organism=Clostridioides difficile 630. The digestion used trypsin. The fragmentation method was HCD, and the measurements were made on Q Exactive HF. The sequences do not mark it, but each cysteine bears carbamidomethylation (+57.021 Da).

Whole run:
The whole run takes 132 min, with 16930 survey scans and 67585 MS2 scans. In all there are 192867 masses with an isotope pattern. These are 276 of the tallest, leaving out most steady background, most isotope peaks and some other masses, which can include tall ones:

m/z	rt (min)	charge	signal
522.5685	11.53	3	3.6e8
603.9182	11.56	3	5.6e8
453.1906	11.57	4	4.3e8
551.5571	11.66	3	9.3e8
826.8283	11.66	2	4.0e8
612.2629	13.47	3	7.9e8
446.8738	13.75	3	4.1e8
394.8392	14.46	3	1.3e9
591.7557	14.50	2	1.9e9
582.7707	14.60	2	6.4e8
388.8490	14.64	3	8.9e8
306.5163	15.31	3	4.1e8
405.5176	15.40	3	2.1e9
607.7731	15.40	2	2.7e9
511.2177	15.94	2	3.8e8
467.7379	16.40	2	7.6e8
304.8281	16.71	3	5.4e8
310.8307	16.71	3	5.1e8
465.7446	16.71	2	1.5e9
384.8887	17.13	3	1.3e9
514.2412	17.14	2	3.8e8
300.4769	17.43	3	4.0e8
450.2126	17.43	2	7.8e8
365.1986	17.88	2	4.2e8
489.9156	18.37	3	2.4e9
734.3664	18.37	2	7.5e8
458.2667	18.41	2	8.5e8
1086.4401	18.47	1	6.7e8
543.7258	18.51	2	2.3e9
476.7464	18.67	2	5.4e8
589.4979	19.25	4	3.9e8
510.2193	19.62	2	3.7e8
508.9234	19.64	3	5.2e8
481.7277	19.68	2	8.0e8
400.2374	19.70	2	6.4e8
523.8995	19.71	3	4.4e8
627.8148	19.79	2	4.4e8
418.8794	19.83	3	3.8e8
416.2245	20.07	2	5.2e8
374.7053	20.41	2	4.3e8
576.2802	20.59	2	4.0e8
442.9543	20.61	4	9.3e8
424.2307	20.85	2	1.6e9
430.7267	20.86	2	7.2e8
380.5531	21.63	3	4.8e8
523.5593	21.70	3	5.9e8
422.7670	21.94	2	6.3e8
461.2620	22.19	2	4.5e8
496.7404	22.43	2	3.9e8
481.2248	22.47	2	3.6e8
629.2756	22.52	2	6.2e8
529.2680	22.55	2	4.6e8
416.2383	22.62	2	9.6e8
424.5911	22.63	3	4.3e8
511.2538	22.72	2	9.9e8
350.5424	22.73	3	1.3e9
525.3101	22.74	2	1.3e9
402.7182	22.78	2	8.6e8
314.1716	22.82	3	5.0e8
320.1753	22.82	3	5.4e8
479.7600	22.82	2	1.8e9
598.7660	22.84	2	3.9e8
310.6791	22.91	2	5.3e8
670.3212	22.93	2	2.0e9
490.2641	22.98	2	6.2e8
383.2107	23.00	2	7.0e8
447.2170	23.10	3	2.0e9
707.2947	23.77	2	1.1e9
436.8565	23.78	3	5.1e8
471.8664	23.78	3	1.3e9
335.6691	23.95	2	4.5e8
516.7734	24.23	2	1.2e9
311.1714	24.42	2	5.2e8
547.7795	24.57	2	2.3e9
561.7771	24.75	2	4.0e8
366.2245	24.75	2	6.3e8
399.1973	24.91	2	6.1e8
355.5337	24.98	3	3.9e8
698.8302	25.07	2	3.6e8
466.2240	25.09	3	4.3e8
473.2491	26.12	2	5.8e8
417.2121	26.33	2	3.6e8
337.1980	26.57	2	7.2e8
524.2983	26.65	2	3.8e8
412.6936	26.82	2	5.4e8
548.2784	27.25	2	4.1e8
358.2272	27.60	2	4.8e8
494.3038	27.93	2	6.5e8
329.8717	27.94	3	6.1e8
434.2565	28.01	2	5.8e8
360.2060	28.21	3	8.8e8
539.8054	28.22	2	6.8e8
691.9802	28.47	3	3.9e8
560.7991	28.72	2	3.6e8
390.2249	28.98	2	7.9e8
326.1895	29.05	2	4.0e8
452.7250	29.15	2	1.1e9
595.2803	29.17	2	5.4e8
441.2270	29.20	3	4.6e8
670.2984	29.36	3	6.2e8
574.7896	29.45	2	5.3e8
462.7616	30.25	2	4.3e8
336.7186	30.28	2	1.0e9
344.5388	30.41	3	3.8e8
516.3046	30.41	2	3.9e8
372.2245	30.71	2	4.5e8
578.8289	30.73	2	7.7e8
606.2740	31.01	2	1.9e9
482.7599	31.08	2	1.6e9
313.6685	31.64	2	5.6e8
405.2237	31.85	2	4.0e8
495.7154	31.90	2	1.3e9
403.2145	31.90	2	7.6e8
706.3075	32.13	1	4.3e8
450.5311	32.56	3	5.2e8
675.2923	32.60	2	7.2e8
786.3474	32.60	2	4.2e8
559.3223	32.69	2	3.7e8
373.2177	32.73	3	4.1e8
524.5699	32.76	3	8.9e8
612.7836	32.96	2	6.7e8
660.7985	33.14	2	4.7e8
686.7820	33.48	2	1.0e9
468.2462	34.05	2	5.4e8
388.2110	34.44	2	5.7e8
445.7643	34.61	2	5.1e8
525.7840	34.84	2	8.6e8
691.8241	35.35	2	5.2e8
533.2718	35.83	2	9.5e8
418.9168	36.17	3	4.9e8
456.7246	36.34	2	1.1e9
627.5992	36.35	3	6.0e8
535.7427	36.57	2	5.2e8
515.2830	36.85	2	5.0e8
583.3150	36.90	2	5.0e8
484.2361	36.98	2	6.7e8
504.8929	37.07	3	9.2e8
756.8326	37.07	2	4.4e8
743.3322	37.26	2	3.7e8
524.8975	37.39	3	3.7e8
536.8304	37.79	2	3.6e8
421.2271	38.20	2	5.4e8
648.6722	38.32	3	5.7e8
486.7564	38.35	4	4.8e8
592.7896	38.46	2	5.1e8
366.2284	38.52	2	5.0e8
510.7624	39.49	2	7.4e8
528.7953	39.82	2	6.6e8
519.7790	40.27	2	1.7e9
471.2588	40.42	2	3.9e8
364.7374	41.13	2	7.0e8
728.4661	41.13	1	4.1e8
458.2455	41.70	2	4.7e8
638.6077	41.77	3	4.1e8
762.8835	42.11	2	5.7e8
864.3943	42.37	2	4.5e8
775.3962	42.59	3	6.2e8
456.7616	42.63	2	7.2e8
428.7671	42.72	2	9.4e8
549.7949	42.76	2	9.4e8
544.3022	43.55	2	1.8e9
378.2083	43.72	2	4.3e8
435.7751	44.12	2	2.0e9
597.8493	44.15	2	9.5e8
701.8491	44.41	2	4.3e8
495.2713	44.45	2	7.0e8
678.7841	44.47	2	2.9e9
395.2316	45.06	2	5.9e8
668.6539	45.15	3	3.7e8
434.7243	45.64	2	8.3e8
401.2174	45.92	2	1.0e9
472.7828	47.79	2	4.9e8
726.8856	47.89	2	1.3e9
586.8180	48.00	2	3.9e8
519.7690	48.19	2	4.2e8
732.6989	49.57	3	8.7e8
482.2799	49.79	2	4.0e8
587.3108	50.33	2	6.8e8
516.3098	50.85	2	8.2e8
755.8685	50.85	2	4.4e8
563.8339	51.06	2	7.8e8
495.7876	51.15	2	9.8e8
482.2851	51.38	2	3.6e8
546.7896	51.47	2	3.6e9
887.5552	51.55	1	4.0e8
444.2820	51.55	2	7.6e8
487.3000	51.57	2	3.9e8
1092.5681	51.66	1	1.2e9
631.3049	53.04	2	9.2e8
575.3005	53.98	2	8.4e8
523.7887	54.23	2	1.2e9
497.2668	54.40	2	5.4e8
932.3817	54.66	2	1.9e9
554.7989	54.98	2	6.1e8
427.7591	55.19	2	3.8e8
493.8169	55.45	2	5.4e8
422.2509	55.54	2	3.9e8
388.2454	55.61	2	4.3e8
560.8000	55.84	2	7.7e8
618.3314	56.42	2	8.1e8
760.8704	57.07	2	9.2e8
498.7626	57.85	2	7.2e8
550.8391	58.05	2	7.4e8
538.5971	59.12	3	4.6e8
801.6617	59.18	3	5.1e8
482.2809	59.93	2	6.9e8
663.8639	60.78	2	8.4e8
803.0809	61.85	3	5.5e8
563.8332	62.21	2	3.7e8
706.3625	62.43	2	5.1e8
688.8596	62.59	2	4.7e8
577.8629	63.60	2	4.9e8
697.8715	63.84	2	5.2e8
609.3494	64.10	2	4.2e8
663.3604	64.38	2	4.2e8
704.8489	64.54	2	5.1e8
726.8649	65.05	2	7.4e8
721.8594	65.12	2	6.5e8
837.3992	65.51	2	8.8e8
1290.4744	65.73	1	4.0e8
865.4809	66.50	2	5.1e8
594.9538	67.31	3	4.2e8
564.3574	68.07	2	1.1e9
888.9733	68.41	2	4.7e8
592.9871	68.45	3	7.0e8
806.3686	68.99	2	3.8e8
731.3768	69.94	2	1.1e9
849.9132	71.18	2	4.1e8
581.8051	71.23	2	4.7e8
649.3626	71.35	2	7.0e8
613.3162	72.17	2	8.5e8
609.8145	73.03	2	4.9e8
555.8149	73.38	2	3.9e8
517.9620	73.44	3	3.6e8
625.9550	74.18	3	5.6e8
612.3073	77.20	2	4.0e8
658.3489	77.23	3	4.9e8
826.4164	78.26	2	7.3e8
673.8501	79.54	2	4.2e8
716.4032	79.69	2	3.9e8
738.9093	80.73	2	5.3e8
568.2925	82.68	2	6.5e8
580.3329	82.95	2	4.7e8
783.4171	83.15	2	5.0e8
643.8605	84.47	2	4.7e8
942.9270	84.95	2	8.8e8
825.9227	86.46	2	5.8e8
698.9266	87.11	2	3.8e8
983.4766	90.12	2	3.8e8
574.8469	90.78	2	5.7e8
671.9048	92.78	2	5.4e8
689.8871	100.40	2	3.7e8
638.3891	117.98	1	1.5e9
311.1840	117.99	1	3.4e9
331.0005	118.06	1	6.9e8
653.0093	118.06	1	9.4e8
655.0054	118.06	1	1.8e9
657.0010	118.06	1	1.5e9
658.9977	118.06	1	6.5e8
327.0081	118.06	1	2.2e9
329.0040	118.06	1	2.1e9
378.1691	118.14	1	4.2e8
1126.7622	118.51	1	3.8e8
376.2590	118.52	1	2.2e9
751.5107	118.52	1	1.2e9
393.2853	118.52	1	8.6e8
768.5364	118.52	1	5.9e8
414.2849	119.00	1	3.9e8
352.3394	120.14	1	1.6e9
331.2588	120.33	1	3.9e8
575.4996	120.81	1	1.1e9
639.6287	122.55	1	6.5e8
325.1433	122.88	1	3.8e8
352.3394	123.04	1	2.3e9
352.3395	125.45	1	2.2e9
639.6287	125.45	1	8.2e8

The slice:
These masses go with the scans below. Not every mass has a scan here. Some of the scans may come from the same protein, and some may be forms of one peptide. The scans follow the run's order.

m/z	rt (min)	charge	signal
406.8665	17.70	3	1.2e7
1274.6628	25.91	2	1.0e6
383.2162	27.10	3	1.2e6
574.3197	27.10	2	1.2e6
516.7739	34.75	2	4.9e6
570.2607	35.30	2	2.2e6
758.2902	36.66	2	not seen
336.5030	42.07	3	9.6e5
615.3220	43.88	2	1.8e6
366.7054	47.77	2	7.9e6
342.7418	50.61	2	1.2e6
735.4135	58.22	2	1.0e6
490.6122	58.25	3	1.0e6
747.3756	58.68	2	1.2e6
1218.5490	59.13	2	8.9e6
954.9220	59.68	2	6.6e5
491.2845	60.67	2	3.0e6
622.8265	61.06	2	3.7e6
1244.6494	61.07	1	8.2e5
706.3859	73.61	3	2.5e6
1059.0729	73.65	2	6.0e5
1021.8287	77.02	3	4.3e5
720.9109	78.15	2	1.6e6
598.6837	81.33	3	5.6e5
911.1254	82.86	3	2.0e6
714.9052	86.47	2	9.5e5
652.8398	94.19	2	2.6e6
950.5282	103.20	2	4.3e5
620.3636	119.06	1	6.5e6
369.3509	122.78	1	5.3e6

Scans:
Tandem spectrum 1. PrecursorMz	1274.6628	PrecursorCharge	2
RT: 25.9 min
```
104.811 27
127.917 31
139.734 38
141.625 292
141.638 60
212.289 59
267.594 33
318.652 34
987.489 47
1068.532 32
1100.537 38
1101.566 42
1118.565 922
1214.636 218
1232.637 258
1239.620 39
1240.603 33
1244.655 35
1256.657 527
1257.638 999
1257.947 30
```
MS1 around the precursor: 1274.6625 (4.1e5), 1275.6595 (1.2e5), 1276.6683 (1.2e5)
Putative IDs: no peptide assigned

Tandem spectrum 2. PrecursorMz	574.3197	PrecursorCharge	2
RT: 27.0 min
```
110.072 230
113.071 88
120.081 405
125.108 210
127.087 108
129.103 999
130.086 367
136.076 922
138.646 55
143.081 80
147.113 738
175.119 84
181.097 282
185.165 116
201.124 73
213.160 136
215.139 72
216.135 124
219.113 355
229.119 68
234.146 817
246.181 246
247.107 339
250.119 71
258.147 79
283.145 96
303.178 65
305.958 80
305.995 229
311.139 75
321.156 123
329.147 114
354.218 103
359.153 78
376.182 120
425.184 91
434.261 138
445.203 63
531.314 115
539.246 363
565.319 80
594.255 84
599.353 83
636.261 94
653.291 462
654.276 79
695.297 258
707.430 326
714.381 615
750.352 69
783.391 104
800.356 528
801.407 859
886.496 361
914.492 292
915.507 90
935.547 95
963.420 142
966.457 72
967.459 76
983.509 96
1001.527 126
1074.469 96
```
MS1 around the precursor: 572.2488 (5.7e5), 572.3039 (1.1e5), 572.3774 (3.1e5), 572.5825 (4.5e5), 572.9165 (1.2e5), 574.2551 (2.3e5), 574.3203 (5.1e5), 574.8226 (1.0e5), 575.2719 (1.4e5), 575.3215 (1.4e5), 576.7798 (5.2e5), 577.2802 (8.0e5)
Putative IDs: {"IRSEIDSISK": "85%", "none of these": "15%"}
Protein: Transcriptional regulator, LacI family (scrR, Q187B3)
Annotation: 129.103 y_1-H2O+; 130.086 y_1-NH3+; 147.113 y_1+; 216.135 y_2-H2O+; 234.146 y_2+; 434.261 y_4+; 565.319 parent-H2O++; 599.353 b_5+; 714.381 b_6+; 783.391 b_7-H2O+; 801.407 b_7+; 886.496 a_8+; 914.492 b_8+; 983.509 b_9-H2O+; 1001.527 b_9+

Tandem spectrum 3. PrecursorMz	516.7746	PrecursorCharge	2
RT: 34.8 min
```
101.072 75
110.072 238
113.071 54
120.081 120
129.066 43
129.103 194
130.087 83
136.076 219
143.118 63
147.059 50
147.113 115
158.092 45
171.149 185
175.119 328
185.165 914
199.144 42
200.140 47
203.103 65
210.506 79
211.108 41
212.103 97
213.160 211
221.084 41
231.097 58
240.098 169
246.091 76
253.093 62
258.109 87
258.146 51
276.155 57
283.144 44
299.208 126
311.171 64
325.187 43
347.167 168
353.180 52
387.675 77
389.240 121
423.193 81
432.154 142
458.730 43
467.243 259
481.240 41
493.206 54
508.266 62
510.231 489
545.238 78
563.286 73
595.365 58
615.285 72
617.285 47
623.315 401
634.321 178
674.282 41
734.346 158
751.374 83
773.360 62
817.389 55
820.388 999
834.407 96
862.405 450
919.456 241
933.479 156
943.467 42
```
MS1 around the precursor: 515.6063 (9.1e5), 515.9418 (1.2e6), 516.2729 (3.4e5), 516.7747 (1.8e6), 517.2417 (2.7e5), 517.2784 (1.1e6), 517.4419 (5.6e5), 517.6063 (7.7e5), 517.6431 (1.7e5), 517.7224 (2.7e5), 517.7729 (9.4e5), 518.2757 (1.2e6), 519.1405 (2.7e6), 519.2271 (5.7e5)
Putative IDs: none found

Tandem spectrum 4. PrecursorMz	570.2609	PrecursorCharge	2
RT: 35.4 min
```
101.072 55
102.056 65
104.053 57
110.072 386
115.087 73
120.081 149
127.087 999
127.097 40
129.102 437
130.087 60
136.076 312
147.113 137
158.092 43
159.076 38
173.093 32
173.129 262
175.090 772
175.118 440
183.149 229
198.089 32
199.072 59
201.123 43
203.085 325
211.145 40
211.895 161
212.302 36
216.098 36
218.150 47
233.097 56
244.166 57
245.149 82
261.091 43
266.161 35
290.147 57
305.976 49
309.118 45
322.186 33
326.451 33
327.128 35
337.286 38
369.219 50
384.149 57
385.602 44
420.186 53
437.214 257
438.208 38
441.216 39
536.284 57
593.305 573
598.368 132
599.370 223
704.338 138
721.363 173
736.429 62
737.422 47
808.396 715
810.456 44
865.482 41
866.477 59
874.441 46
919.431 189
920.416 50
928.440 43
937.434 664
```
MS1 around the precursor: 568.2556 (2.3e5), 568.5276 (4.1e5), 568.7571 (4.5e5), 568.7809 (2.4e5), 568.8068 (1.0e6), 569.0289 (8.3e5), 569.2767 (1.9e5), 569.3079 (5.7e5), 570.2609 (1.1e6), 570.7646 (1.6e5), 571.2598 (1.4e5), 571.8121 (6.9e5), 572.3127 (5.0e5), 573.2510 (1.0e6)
Putative IDs: {"AMESQGVFDR": "99%"}
Protein: GTPase Obg (obg, Q18B27)
Annotation: 101.072 immonium Q; 102.056 immonium E; 104.053 immonium M; 120.081 immonium F; 158.092 y_1-NH3+; 175.090 a_2+; 175.118 y_1+; 198.089 internal-SQ-H2O; 203.085 b_2+; 216.098 internal-SQ; 233.097 internal-ME-CO; 261.091 internal-ME; 290.147 y_2+; 420.186 y_3-NH3+; 437.214 y_3+; 536.284 y_4+; 593.305 y_5+; 704.338 y_6-NH3+; 721.363 y_6+; 808.396 y_7+; 919.431 y_8-H2O+; 920.416 y_8-NH3+; 937.434 y_8+

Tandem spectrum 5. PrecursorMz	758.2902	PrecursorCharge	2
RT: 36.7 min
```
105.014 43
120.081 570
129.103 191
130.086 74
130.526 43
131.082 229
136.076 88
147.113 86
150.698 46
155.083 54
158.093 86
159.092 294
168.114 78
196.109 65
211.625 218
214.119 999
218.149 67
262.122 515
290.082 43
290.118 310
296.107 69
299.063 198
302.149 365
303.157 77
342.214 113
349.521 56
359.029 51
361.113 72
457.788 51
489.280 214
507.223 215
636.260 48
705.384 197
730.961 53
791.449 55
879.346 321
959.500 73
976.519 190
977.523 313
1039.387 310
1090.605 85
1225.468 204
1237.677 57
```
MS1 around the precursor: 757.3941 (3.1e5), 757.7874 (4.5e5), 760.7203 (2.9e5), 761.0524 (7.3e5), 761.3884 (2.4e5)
Putative IDs: unidentified

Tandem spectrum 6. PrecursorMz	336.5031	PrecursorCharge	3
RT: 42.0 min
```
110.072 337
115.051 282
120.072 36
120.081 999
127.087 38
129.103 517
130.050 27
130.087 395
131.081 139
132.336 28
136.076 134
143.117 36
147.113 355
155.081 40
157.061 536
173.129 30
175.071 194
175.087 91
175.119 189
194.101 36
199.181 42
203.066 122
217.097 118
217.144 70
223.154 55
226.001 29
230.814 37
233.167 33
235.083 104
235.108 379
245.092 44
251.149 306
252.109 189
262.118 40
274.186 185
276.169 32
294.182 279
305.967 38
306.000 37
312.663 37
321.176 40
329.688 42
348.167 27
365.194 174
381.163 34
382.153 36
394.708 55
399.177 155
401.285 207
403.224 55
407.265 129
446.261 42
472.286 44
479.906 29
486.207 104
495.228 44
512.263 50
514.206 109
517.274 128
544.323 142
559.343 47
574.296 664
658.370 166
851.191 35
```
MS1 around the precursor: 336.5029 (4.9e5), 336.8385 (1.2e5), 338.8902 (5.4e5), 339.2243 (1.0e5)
Putative IDs: no confident match

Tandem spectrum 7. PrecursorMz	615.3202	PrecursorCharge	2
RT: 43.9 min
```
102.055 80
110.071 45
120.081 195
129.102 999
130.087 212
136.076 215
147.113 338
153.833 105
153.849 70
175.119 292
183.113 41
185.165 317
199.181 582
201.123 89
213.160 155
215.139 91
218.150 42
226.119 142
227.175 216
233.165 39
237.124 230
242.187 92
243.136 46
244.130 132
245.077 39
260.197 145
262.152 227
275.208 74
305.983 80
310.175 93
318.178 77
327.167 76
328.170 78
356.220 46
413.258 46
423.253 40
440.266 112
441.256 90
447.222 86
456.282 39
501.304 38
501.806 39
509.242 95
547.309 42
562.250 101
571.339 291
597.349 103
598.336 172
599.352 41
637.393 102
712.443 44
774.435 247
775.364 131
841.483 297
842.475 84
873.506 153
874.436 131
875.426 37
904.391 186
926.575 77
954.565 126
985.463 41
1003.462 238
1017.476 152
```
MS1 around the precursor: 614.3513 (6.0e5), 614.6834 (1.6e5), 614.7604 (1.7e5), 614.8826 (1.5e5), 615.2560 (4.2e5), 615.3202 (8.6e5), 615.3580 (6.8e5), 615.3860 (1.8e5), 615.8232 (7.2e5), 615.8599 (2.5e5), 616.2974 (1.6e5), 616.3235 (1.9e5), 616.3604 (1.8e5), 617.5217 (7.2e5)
Putative IDs: {"LIEVNVDEGNK": "99%"}
Protein: Na(+)/H(+) antiporter (CD630_36160, Q181L8)
Annotation: 102.055 immonium E; 129.102 y_1-H2O+; 130.087 y_1-NH3+; 147.113 y_1+; 199.181 a_2+; 227.175 b_2+; 244.130 y_2-NH3+; 318.178 y_3+; 356.220 b_3+; 447.222 y_4+; 562.250 y_5+; 775.364 y_7+; 874.436 y_8+; 985.463 y_9-H2O+; 1003.462 y_9+

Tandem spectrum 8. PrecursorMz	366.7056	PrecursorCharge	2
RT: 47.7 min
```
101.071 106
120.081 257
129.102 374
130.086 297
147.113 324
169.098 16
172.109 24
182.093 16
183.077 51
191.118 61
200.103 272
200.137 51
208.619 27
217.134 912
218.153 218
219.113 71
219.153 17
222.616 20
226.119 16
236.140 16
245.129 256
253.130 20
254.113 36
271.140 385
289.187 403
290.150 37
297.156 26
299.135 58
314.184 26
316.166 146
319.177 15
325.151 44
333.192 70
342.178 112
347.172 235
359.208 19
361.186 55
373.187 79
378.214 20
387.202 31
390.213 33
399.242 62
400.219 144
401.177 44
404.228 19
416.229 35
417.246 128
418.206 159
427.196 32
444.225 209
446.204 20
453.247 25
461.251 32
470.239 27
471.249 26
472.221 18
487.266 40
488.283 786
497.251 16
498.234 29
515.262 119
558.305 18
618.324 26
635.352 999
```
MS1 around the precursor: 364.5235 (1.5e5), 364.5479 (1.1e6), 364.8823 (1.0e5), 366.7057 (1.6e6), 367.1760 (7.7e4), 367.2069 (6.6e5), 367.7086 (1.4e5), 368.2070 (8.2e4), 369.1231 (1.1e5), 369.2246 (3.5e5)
Putative IDs: no confident match

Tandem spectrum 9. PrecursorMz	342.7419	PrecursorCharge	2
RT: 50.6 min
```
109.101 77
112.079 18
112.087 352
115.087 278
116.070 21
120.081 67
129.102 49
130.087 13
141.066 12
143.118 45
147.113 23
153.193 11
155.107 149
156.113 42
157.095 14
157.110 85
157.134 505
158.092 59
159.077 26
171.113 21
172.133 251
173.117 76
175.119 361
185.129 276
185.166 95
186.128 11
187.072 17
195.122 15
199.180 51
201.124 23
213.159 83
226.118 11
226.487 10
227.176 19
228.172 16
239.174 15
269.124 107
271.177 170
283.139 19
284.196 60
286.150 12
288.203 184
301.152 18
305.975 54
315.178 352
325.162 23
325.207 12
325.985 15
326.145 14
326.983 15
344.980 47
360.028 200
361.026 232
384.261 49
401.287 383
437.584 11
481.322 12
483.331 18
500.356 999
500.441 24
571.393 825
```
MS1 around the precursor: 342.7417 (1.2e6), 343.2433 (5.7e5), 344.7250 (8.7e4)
Putative IDs: unidentified

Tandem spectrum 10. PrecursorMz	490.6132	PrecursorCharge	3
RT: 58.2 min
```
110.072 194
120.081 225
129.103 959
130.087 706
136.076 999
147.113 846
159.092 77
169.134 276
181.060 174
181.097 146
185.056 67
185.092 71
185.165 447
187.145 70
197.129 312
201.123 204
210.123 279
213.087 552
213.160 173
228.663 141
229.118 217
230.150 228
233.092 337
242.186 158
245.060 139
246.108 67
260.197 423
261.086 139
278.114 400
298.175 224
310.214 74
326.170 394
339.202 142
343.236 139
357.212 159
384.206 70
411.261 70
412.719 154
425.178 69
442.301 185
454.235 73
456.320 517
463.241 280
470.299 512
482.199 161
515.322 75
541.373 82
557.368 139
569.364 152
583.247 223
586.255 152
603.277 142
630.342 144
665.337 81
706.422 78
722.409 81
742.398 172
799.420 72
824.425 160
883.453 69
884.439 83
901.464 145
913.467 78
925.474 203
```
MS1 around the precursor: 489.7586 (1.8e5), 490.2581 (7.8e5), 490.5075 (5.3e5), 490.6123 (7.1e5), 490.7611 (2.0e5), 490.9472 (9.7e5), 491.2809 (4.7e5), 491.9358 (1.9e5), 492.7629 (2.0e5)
Putative IDs: {"KLDLVDDNTPVLK": "99%"}
Protein: Na(+)/H(+) antiporter (CD630_36160, Q181L8)
Annotation: 129.103 y_1-H2O+; 130.087 y_1-NH3+; 147.113 y_1+; 228.663 y_4++; 242.186 b_2+; 260.197 y_2+; 298.175 internal-TPV; 310.214 internal-PVL; 339.202 b_3-H2O+; 357.212 b_3+; 411.261 internal-TPVL; 442.301 a_4+; 456.320 y_4+; 470.299 b_4+; 541.373 a_5+; 557.368 y_5+; 569.364 b_5+; 799.420 b_7+; 883.453 y_8-H2O+; 884.439 y_8-NH3+; 901.464 y_8+; 913.467 b_8+

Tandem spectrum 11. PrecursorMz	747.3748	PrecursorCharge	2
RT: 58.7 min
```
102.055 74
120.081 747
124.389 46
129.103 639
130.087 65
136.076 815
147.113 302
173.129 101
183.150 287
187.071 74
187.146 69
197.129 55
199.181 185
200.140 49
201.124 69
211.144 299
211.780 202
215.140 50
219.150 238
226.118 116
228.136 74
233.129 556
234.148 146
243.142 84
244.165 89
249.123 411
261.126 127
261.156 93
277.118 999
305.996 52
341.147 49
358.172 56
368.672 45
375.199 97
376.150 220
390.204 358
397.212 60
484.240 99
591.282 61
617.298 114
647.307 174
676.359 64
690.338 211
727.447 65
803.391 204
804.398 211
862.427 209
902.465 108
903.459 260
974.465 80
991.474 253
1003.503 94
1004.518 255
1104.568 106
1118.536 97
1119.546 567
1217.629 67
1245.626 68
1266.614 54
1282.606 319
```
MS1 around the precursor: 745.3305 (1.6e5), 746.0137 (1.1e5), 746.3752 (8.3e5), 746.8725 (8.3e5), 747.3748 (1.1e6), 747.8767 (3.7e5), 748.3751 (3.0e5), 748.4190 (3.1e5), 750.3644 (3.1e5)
Putative IDs: {"FELIEGESTINKN": "99%"}
Protein: Transcriptional regulator, LacI family (scrR, Q187B3)
Annotation: 102.055 immonium E; 120.081 immonium F; 249.123 a_2+; 261.156 y_2+; 277.118 b_2+; 358.172 y_3-NH3+; 375.199 y_3+; 390.204 b_3+; 676.359 y_6+; 862.427 y_8+; 991.474 y_9+; 1104.568 y_10+; 1119.546 b_10+; 1217.629 y_11+

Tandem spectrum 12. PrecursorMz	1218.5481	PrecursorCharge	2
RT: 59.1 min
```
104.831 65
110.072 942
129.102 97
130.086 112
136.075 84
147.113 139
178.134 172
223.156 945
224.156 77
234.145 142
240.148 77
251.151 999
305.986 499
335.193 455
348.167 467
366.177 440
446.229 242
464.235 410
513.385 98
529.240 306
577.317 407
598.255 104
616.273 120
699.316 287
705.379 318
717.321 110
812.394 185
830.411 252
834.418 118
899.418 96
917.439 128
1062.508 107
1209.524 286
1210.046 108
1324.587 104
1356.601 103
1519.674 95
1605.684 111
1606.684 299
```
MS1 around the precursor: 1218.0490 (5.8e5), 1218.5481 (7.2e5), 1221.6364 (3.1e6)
Putative IDs: unknown
Some peaks fit a peptide that may have been co-isolated: HLDYSTLSYEDNYEQIETSK (2+), giving 147.113 y_1+; 234.145 y_2+; 251.151 b_2+; 335.193 y_3+; 366.177 b_3+; 464.235 y_4+; 529.240 b_4+; 577.317 y_5+; 616.273 b_5+; 705.379 y_6+; 717.321 b_6+; 834.418 y_7+; 917.439 b_8+; 1605.684 y_13+

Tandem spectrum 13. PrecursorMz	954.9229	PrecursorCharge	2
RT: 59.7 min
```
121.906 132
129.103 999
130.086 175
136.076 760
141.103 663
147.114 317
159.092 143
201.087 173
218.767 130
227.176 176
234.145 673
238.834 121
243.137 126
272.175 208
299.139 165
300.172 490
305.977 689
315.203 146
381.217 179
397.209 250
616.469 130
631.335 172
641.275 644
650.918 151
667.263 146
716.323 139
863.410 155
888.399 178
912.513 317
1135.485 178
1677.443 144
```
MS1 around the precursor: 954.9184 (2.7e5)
Putative IDs: unidentified

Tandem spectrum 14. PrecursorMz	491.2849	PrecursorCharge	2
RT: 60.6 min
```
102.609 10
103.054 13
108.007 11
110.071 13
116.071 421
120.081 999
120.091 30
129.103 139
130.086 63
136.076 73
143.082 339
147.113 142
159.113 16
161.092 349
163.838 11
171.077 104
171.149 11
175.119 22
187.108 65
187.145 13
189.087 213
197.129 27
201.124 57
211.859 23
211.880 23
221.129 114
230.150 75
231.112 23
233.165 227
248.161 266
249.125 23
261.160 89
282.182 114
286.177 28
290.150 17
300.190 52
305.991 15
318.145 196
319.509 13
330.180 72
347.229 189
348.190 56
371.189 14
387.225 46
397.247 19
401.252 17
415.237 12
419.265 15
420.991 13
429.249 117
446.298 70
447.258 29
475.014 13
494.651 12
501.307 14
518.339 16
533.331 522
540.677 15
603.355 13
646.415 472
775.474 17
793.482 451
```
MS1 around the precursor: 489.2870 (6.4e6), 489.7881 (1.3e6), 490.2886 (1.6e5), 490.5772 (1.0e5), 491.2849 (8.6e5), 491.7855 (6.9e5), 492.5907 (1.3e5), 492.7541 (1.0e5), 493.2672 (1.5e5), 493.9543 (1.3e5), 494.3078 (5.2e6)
Putative IDs: {"STFLSVVTK": "99%"}
Protein: GTPase Obg (obg, Q18B27)
Annotation: 120.081 immonium F; 129.103 y_1-H2O+; 130.086 y_1-NH3+; 147.113 y_1+; 159.113 internal-SV-CO; 161.092 a_2+; 171.077 b_2-H2O+; 187.108 internal-SV; 189.087 b_2+; 201.124 internal-LS; 221.129 internal-TF-CO; 230.150 y_2-H2O+; 231.112 internal-TF-H2O; 233.165 internal-FL-CO; 248.161 y_2+; 249.125 internal-TF; 261.160 internal-FL; 282.182 internal-LSV-H2O; 286.177 internal-SVV; 300.190 internal-LSV; 318.145 b_3-H2O+; 330.180 internal-FLS-H2O; 347.229 y_3+; 348.190 internal-FLS; 387.225 internal-SVVT; 397.247 y_7++; 446.298 y_4+; 447.258 internal-FLSV; 533.331 y_5+; 646.415 y_6+; 775.474 y_7-H2O+; 793.482 y_7+

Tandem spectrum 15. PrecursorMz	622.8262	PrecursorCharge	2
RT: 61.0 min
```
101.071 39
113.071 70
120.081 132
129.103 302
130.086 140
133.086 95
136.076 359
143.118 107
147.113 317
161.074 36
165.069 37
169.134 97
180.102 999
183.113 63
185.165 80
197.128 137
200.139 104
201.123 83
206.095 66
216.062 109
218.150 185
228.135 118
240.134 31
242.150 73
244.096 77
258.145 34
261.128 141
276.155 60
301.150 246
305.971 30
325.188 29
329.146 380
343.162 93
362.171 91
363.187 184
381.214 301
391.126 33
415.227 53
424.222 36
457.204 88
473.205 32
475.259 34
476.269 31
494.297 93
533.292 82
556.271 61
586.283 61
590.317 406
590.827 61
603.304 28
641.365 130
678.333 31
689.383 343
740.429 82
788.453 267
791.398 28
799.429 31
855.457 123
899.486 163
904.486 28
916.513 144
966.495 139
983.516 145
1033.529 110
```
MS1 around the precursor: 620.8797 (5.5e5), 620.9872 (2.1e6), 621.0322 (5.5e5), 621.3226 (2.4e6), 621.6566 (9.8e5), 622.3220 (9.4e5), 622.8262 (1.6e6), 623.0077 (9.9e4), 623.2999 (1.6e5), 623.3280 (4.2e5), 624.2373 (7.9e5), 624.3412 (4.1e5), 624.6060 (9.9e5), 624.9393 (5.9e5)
Putative IDs: {"LM[Oxidation]QDVFIYAK isolated at M+1": "90%"}
Protein: Uncharacterized protein (CD630_27160, Q183F1)
Annotation: 101.071 immonium Q; 120.081 immonium F; 129.103 y_1-H2O+; 130.086 y_1-NH3+; 136.076 immonium Y; 147.113 y_1+; 197.128 b_2-CH4SO+; 200.139 y_2-H2O+; 201.123 y_2-NH3+; 218.150 y_2+; 261.128 b_2+; 325.188 b_3-CH4SO+; 343.162 internal-QDV; 362.171 internal-DVF; 381.214 y_3+; 391.126 internal-M[Oxidation]QD; 424.222 internal-FIY; 494.297 y_4+; 641.365 y_5+; 740.429 y_6+; 799.429 b_7-CH4SO+; 855.457 y_7+; 966.495 y_8-NH3+; 983.516 y_8+; 1033.529 b_9-CH4SO+

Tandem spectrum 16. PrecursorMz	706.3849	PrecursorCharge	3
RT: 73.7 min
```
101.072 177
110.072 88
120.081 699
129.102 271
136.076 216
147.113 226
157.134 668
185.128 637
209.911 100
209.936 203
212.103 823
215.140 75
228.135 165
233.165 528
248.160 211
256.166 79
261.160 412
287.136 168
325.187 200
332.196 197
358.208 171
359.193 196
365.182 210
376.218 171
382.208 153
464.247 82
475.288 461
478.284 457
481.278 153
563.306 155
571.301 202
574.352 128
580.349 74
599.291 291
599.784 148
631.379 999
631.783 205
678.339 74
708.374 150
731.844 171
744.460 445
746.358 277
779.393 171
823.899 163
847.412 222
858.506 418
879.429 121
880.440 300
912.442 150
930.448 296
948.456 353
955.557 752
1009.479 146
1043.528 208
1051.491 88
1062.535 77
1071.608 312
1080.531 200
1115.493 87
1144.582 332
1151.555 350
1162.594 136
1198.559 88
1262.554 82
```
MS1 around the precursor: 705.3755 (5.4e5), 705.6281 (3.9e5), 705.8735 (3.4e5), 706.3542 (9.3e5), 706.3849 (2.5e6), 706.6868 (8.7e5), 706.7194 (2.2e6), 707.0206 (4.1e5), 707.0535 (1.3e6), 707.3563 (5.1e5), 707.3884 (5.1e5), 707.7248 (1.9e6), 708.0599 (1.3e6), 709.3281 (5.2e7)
Putative IDs: {"IANYHFTTLTPNLGVVQTK": "99%"}
Protein: GTPase Obg (obg, Q18B27)
Annotation: 101.072 immonium Q; 110.072 immonium H; 120.081 immonium F; 129.102 y_1-H2O+; 136.076 immonium Y; 147.113 y_1+; 157.134 a_2+; 185.128 b_2+; 212.103 internal-PN; 215.140 internal-TL; 228.135 internal-NL; 248.160 y_2+; 256.166 internal-GVV; 325.187 internal-PNL; 358.208 y_3-H2O+; 359.193 y_3-NH3+; 376.218 y_3+; 382.208 internal-PNLG; 475.288 y_4+; 478.284 y_9++; 481.278 internal-PNLGV; 571.301 a_5+; 574.352 y_5+; 580.349 internal-PNLGVV; 599.291 b_5+; 631.379 y_6+; 678.339 b_12-H2O++; 744.460 y_7+; 746.358 b_6+; 847.412 b_7+; 858.506 y_8+; 930.448 b_8-H2O+; 948.456 b_8+; 955.557 y_9+; 1043.528 b_9-H2O+; 1144.582 b_10-H2O+; 1162.594 b_10+

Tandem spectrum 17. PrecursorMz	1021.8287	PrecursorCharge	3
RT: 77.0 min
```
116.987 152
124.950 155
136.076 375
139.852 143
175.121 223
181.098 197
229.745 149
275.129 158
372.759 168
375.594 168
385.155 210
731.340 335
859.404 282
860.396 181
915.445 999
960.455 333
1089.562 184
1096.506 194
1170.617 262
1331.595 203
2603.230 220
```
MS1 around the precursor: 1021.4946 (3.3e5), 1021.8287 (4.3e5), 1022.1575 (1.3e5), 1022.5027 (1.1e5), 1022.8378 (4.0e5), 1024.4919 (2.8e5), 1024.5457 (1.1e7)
Putative IDs: no reliable match

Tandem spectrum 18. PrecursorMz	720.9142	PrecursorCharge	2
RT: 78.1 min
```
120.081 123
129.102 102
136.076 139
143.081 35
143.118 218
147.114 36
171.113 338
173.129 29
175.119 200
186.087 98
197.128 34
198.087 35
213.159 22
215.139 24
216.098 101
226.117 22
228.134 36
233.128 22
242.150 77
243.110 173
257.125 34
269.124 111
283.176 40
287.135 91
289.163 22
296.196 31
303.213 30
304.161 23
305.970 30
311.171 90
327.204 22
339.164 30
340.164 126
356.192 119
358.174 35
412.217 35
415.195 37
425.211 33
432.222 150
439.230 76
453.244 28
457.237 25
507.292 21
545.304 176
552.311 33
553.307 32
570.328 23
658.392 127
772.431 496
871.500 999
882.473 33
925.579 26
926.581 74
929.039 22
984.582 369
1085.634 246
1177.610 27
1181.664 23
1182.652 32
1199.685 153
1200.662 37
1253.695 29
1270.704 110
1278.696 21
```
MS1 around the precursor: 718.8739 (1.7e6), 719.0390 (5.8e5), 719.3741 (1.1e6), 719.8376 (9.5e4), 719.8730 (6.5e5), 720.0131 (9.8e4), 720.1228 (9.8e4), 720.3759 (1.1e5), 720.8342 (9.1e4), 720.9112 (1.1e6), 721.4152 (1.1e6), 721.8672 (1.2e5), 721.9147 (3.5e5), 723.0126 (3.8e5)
Putative IDs: {"VAANTIVNLIQER": "99%"}
Protein: Transcriptional regulator, LacI family (scrR, Q187B3)
Annotation: 143.081 internal-AA; 143.118 a_2+; 171.113 b_2+; 175.119 y_1+; 186.087 internal-AN; 197.128 internal-TI-H2O; 198.087 internal-NT-H2O; 213.159 internal-IV; 215.139 internal-TI; 216.098 internal-NT; 228.134 internal-NL; 242.150 b_3+; 257.125 internal-AAN; 287.135 y_2-NH3+; 304.161 y_2+; 327.204 internal-IVN; 339.164 b_4-NH3+; 356.192 b_4+; 358.174 internal-AANT; 415.195 y_3-NH3+; 432.222 y_3+; 439.230 b_5-H2O+; 457.237 b_5+; 545.304 y_4+; 552.311 b_6-H2O+; 553.307 b_6-NH3+; 570.328 b_6+; 658.392 y_5+; 772.431 y_6+; 871.500 y_7+; 984.582 y_8+; 1085.634 y_9+; 1181.664 y_10-H2O+; 1182.652 y_10-NH3+; 1199.685 y_10+; 1253.695 y_11-NH3+; 1270.704 y_11+

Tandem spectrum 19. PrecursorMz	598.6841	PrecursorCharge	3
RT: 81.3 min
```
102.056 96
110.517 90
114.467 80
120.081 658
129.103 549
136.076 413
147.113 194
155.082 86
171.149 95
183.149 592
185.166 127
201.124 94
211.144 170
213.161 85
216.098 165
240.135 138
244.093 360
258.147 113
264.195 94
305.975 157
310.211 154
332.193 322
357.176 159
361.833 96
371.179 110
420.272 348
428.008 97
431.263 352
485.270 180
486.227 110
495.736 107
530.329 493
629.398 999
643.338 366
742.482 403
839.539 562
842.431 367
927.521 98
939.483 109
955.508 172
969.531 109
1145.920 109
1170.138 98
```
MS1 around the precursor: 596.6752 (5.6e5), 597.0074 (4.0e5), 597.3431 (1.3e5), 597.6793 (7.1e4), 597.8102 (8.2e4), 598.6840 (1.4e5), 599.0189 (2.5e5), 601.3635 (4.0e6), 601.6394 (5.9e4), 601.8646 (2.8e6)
Putative IDs: {"NEIEKLDIPIVVVGQK": "99%"}
Protein: Transcriptional regulator, LacI family (scrR, Q187B3)
Annotation: 102.056 immonium E; 129.103 y_1-H2O+; 147.113 y_1+; 183.149 internal-IP-CO; 185.166 internal-IV-CO; 211.144 internal-IP; 213.161 internal-IV; 216.098 a_2+; 244.093 b_2+; 258.147 y_2-NH3+; 310.211 internal-PIV; 332.193 y_3+; 357.176 b_3+; 420.272 y_8++; 431.263 y_4+; 486.227 b_4+; 530.329 y_5+; 629.398 y_6+; 742.482 y_7+; 839.539 y_8+; 842.431 b_7+; 927.521 a_8+; 955.508 b_8+

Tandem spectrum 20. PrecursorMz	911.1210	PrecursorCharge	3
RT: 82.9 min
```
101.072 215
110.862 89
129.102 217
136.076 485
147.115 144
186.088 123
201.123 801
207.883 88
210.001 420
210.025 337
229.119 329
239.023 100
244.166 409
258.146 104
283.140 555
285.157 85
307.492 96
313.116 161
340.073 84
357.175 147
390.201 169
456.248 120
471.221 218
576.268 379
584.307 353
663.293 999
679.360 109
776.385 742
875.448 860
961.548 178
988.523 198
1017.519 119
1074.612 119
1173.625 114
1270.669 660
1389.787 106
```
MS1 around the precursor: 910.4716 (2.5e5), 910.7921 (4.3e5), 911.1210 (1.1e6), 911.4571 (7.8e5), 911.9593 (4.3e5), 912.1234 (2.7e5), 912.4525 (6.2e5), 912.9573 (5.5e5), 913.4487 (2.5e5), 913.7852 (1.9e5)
Putative IDs: no confident match

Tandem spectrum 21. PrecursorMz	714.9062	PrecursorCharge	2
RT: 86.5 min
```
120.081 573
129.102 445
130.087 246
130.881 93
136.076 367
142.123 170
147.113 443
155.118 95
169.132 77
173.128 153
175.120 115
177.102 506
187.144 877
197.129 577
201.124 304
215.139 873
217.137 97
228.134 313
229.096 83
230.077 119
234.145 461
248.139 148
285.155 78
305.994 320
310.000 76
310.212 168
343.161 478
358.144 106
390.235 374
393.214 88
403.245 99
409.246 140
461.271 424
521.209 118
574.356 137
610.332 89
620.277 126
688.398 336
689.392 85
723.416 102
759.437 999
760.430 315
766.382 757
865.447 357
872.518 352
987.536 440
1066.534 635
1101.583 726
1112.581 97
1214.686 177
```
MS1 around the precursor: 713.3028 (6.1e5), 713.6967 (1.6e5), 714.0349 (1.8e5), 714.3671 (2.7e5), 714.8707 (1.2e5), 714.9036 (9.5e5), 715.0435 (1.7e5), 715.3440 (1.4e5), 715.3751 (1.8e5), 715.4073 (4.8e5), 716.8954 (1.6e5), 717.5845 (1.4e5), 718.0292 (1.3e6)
Putative IDs: {"ITINDIANLAGVSK": "99%"}
Protein: Transcriptional regulator, LacI family (scrR, Q187B3)
Annotation: 129.102 y_1-H2O+; 130.087 y_1-NH3+; 147.113 y_1+; 187.144 a_2+; 197.129 b_2-H2O+; 215.139 b_2+; 228.134 internal-IN; 230.077 internal-ND; 234.145 y_2+; 310.212 b_3-H2O+; 343.161 internal-IND; 390.235 y_4+; 461.271 y_5+; 574.356 y_6+; 688.398 y_7+; 759.437 y_8+; 872.518 y_9+; 1101.583 y_11+

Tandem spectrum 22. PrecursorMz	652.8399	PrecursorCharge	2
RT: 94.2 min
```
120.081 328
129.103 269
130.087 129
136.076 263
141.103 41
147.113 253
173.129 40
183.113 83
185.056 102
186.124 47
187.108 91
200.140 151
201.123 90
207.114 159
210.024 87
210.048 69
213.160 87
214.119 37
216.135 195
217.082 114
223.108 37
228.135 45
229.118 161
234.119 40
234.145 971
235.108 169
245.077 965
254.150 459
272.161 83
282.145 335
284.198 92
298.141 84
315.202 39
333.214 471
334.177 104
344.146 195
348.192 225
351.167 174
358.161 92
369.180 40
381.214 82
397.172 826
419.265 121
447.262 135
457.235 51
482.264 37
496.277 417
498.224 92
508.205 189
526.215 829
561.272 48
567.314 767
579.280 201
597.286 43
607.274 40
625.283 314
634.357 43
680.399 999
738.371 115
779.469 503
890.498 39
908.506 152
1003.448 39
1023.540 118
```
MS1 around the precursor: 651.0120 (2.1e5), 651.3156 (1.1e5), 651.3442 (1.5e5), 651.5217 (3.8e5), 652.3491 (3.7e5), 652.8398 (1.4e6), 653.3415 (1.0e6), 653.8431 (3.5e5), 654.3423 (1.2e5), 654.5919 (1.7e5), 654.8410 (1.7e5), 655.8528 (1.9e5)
Putative IDs: {"[Gln->pyro-Glu]-QGIDEVIAYVSK": "99%"}
Protein: GTPase Obg (obg, Q18B27)
Annotation: 129.103 y_1-H2O+; 130.087 y_1-NH3+; 136.076 immonium Y; 147.113 y_1+; 187.108 internal-VS; 201.123 internal-ID-CO; 207.114 internal-AY-CO; 213.160 internal-VI; 216.135 y_2-H2O+; 217.082 internal-DE-CO; 229.118 internal-ID; 234.145 y_2+; 235.108 internal-AY; 245.077 internal-DE; 254.150 a_3+; 282.145 b_3+; 284.198 internal-VIA; 315.202 y_3-H2O+; 333.214 y_3+; 334.177 internal-AYV; 344.146 internal-DEV; 348.192 internal-IAY; 358.161 internal-IDE; 369.180 a_4+; 397.172 b_4+; 447.262 internal-VIAY; 496.277 y_4+; 498.224 a_5+; 508.205 b_5-H2O+; 526.215 b_5+; 567.314 y_5+; 597.286 a_6+; 607.274 b_6-H2O+; 625.283 b_6+; 680.399 y_6+; 738.371 b_7+; 779.469 y_7+; 890.498 y_8-H2O+; 908.506 y_8+; 1023.540 y_9+

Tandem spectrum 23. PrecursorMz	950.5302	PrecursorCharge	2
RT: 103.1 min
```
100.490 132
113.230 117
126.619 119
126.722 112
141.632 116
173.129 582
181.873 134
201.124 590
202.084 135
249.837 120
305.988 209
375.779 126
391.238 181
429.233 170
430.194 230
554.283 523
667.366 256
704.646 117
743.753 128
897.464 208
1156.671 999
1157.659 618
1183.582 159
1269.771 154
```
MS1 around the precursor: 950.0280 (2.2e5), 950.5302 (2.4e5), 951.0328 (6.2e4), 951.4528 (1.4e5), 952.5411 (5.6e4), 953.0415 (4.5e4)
Putative IDs: {"SIIDSNIPDDILIVMIK isolated at M+1": "90%"}
Protein: Na(+)/H(+) antiporter (CD630_36160, Q181L8)
Annotation: 173.129 a_2+; 201.124 b_2+; 202.084 internal-SN; 391.238 y_3+; 429.233 b_4+; 430.194 internal-IDSN; 554.283 internal-PDDIL; 667.366 internal-PDDILI; 1156.671 y_10+; 1183.582 b_11+; 1269.771 y_11+

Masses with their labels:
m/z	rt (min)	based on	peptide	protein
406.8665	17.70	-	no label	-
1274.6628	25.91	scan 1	no label	-
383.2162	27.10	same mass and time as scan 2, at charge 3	IRSEIDSISK	scrR
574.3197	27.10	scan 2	IRSEIDSISK	scrR
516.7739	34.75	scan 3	no label	-
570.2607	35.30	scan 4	AMESQGVFDR	obg
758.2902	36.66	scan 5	no label	-
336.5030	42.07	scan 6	no label	-
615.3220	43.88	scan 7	LIEVNVDEGNK	Na(+)/H(+) antiporter (Q181L8)
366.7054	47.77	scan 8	no label	-
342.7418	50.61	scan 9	no label	-
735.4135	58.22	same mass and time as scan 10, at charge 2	KLDLVDDNTPVLK	Na(+)/H(+) antiporter (Q181L8)
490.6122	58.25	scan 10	KLDLVDDNTPVLK	Na(+)/H(+) antiporter (Q181L8)
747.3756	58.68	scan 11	FELIEGESTINKN	scrR
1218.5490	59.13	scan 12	no label	-
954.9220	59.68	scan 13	no label	-
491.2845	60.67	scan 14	STFLSVVTK	obg
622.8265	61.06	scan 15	LM[Oxidation]QDVFIYAK isolated at M+1	Uncharacterized protein (Q183F1)
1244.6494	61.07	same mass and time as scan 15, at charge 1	LM[Oxidation]QDVFIYAK isolated at M+1	Uncharacterized protein (Q183F1)
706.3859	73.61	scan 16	IANYHFTTLTPNLGVVQTK	obg
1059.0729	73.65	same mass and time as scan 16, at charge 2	IANYHFTTLTPNLGVVQTK	obg
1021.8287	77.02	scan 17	no label	-
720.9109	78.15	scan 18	VAANTIVNLIQER	scrR
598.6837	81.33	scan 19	NEIEKLDIPIVVVGQK	scrR
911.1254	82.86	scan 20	no label	-
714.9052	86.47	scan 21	ITINDIANLAGVSK	scrR
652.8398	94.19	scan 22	[Gln->pyro-Glu]-QGIDEVIAYVSK	obg
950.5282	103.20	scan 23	SIIDSNIPDDILIVMIK isolated at M+1	Na(+)/H(+) antiporter (Q181L8)
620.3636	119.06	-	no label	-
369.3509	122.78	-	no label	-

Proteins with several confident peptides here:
- Scans 2, 11, 18, 19 and 21: 5 peptides of Transcriptional regulator, LacI family (scrR, Q187B3). These scans cover residues 4-17, 102-111, 133-148, 294-306 and 316-328 of its 328 residues.
- Scans 4, 14, 16 and 22: 4 peptides of GTPase Obg (obg, Q18B27). These scans cover residues 172-180, 185-203, 316-327 and 393-402 of its 425 residues.
- Scans 7, 10 and 23: 3 peptides of Na(+)/H(+) antiporter (CD630_36160, Q181L8). These scans cover residues 383-395, 408-418 and 423-439 of its 472 residues.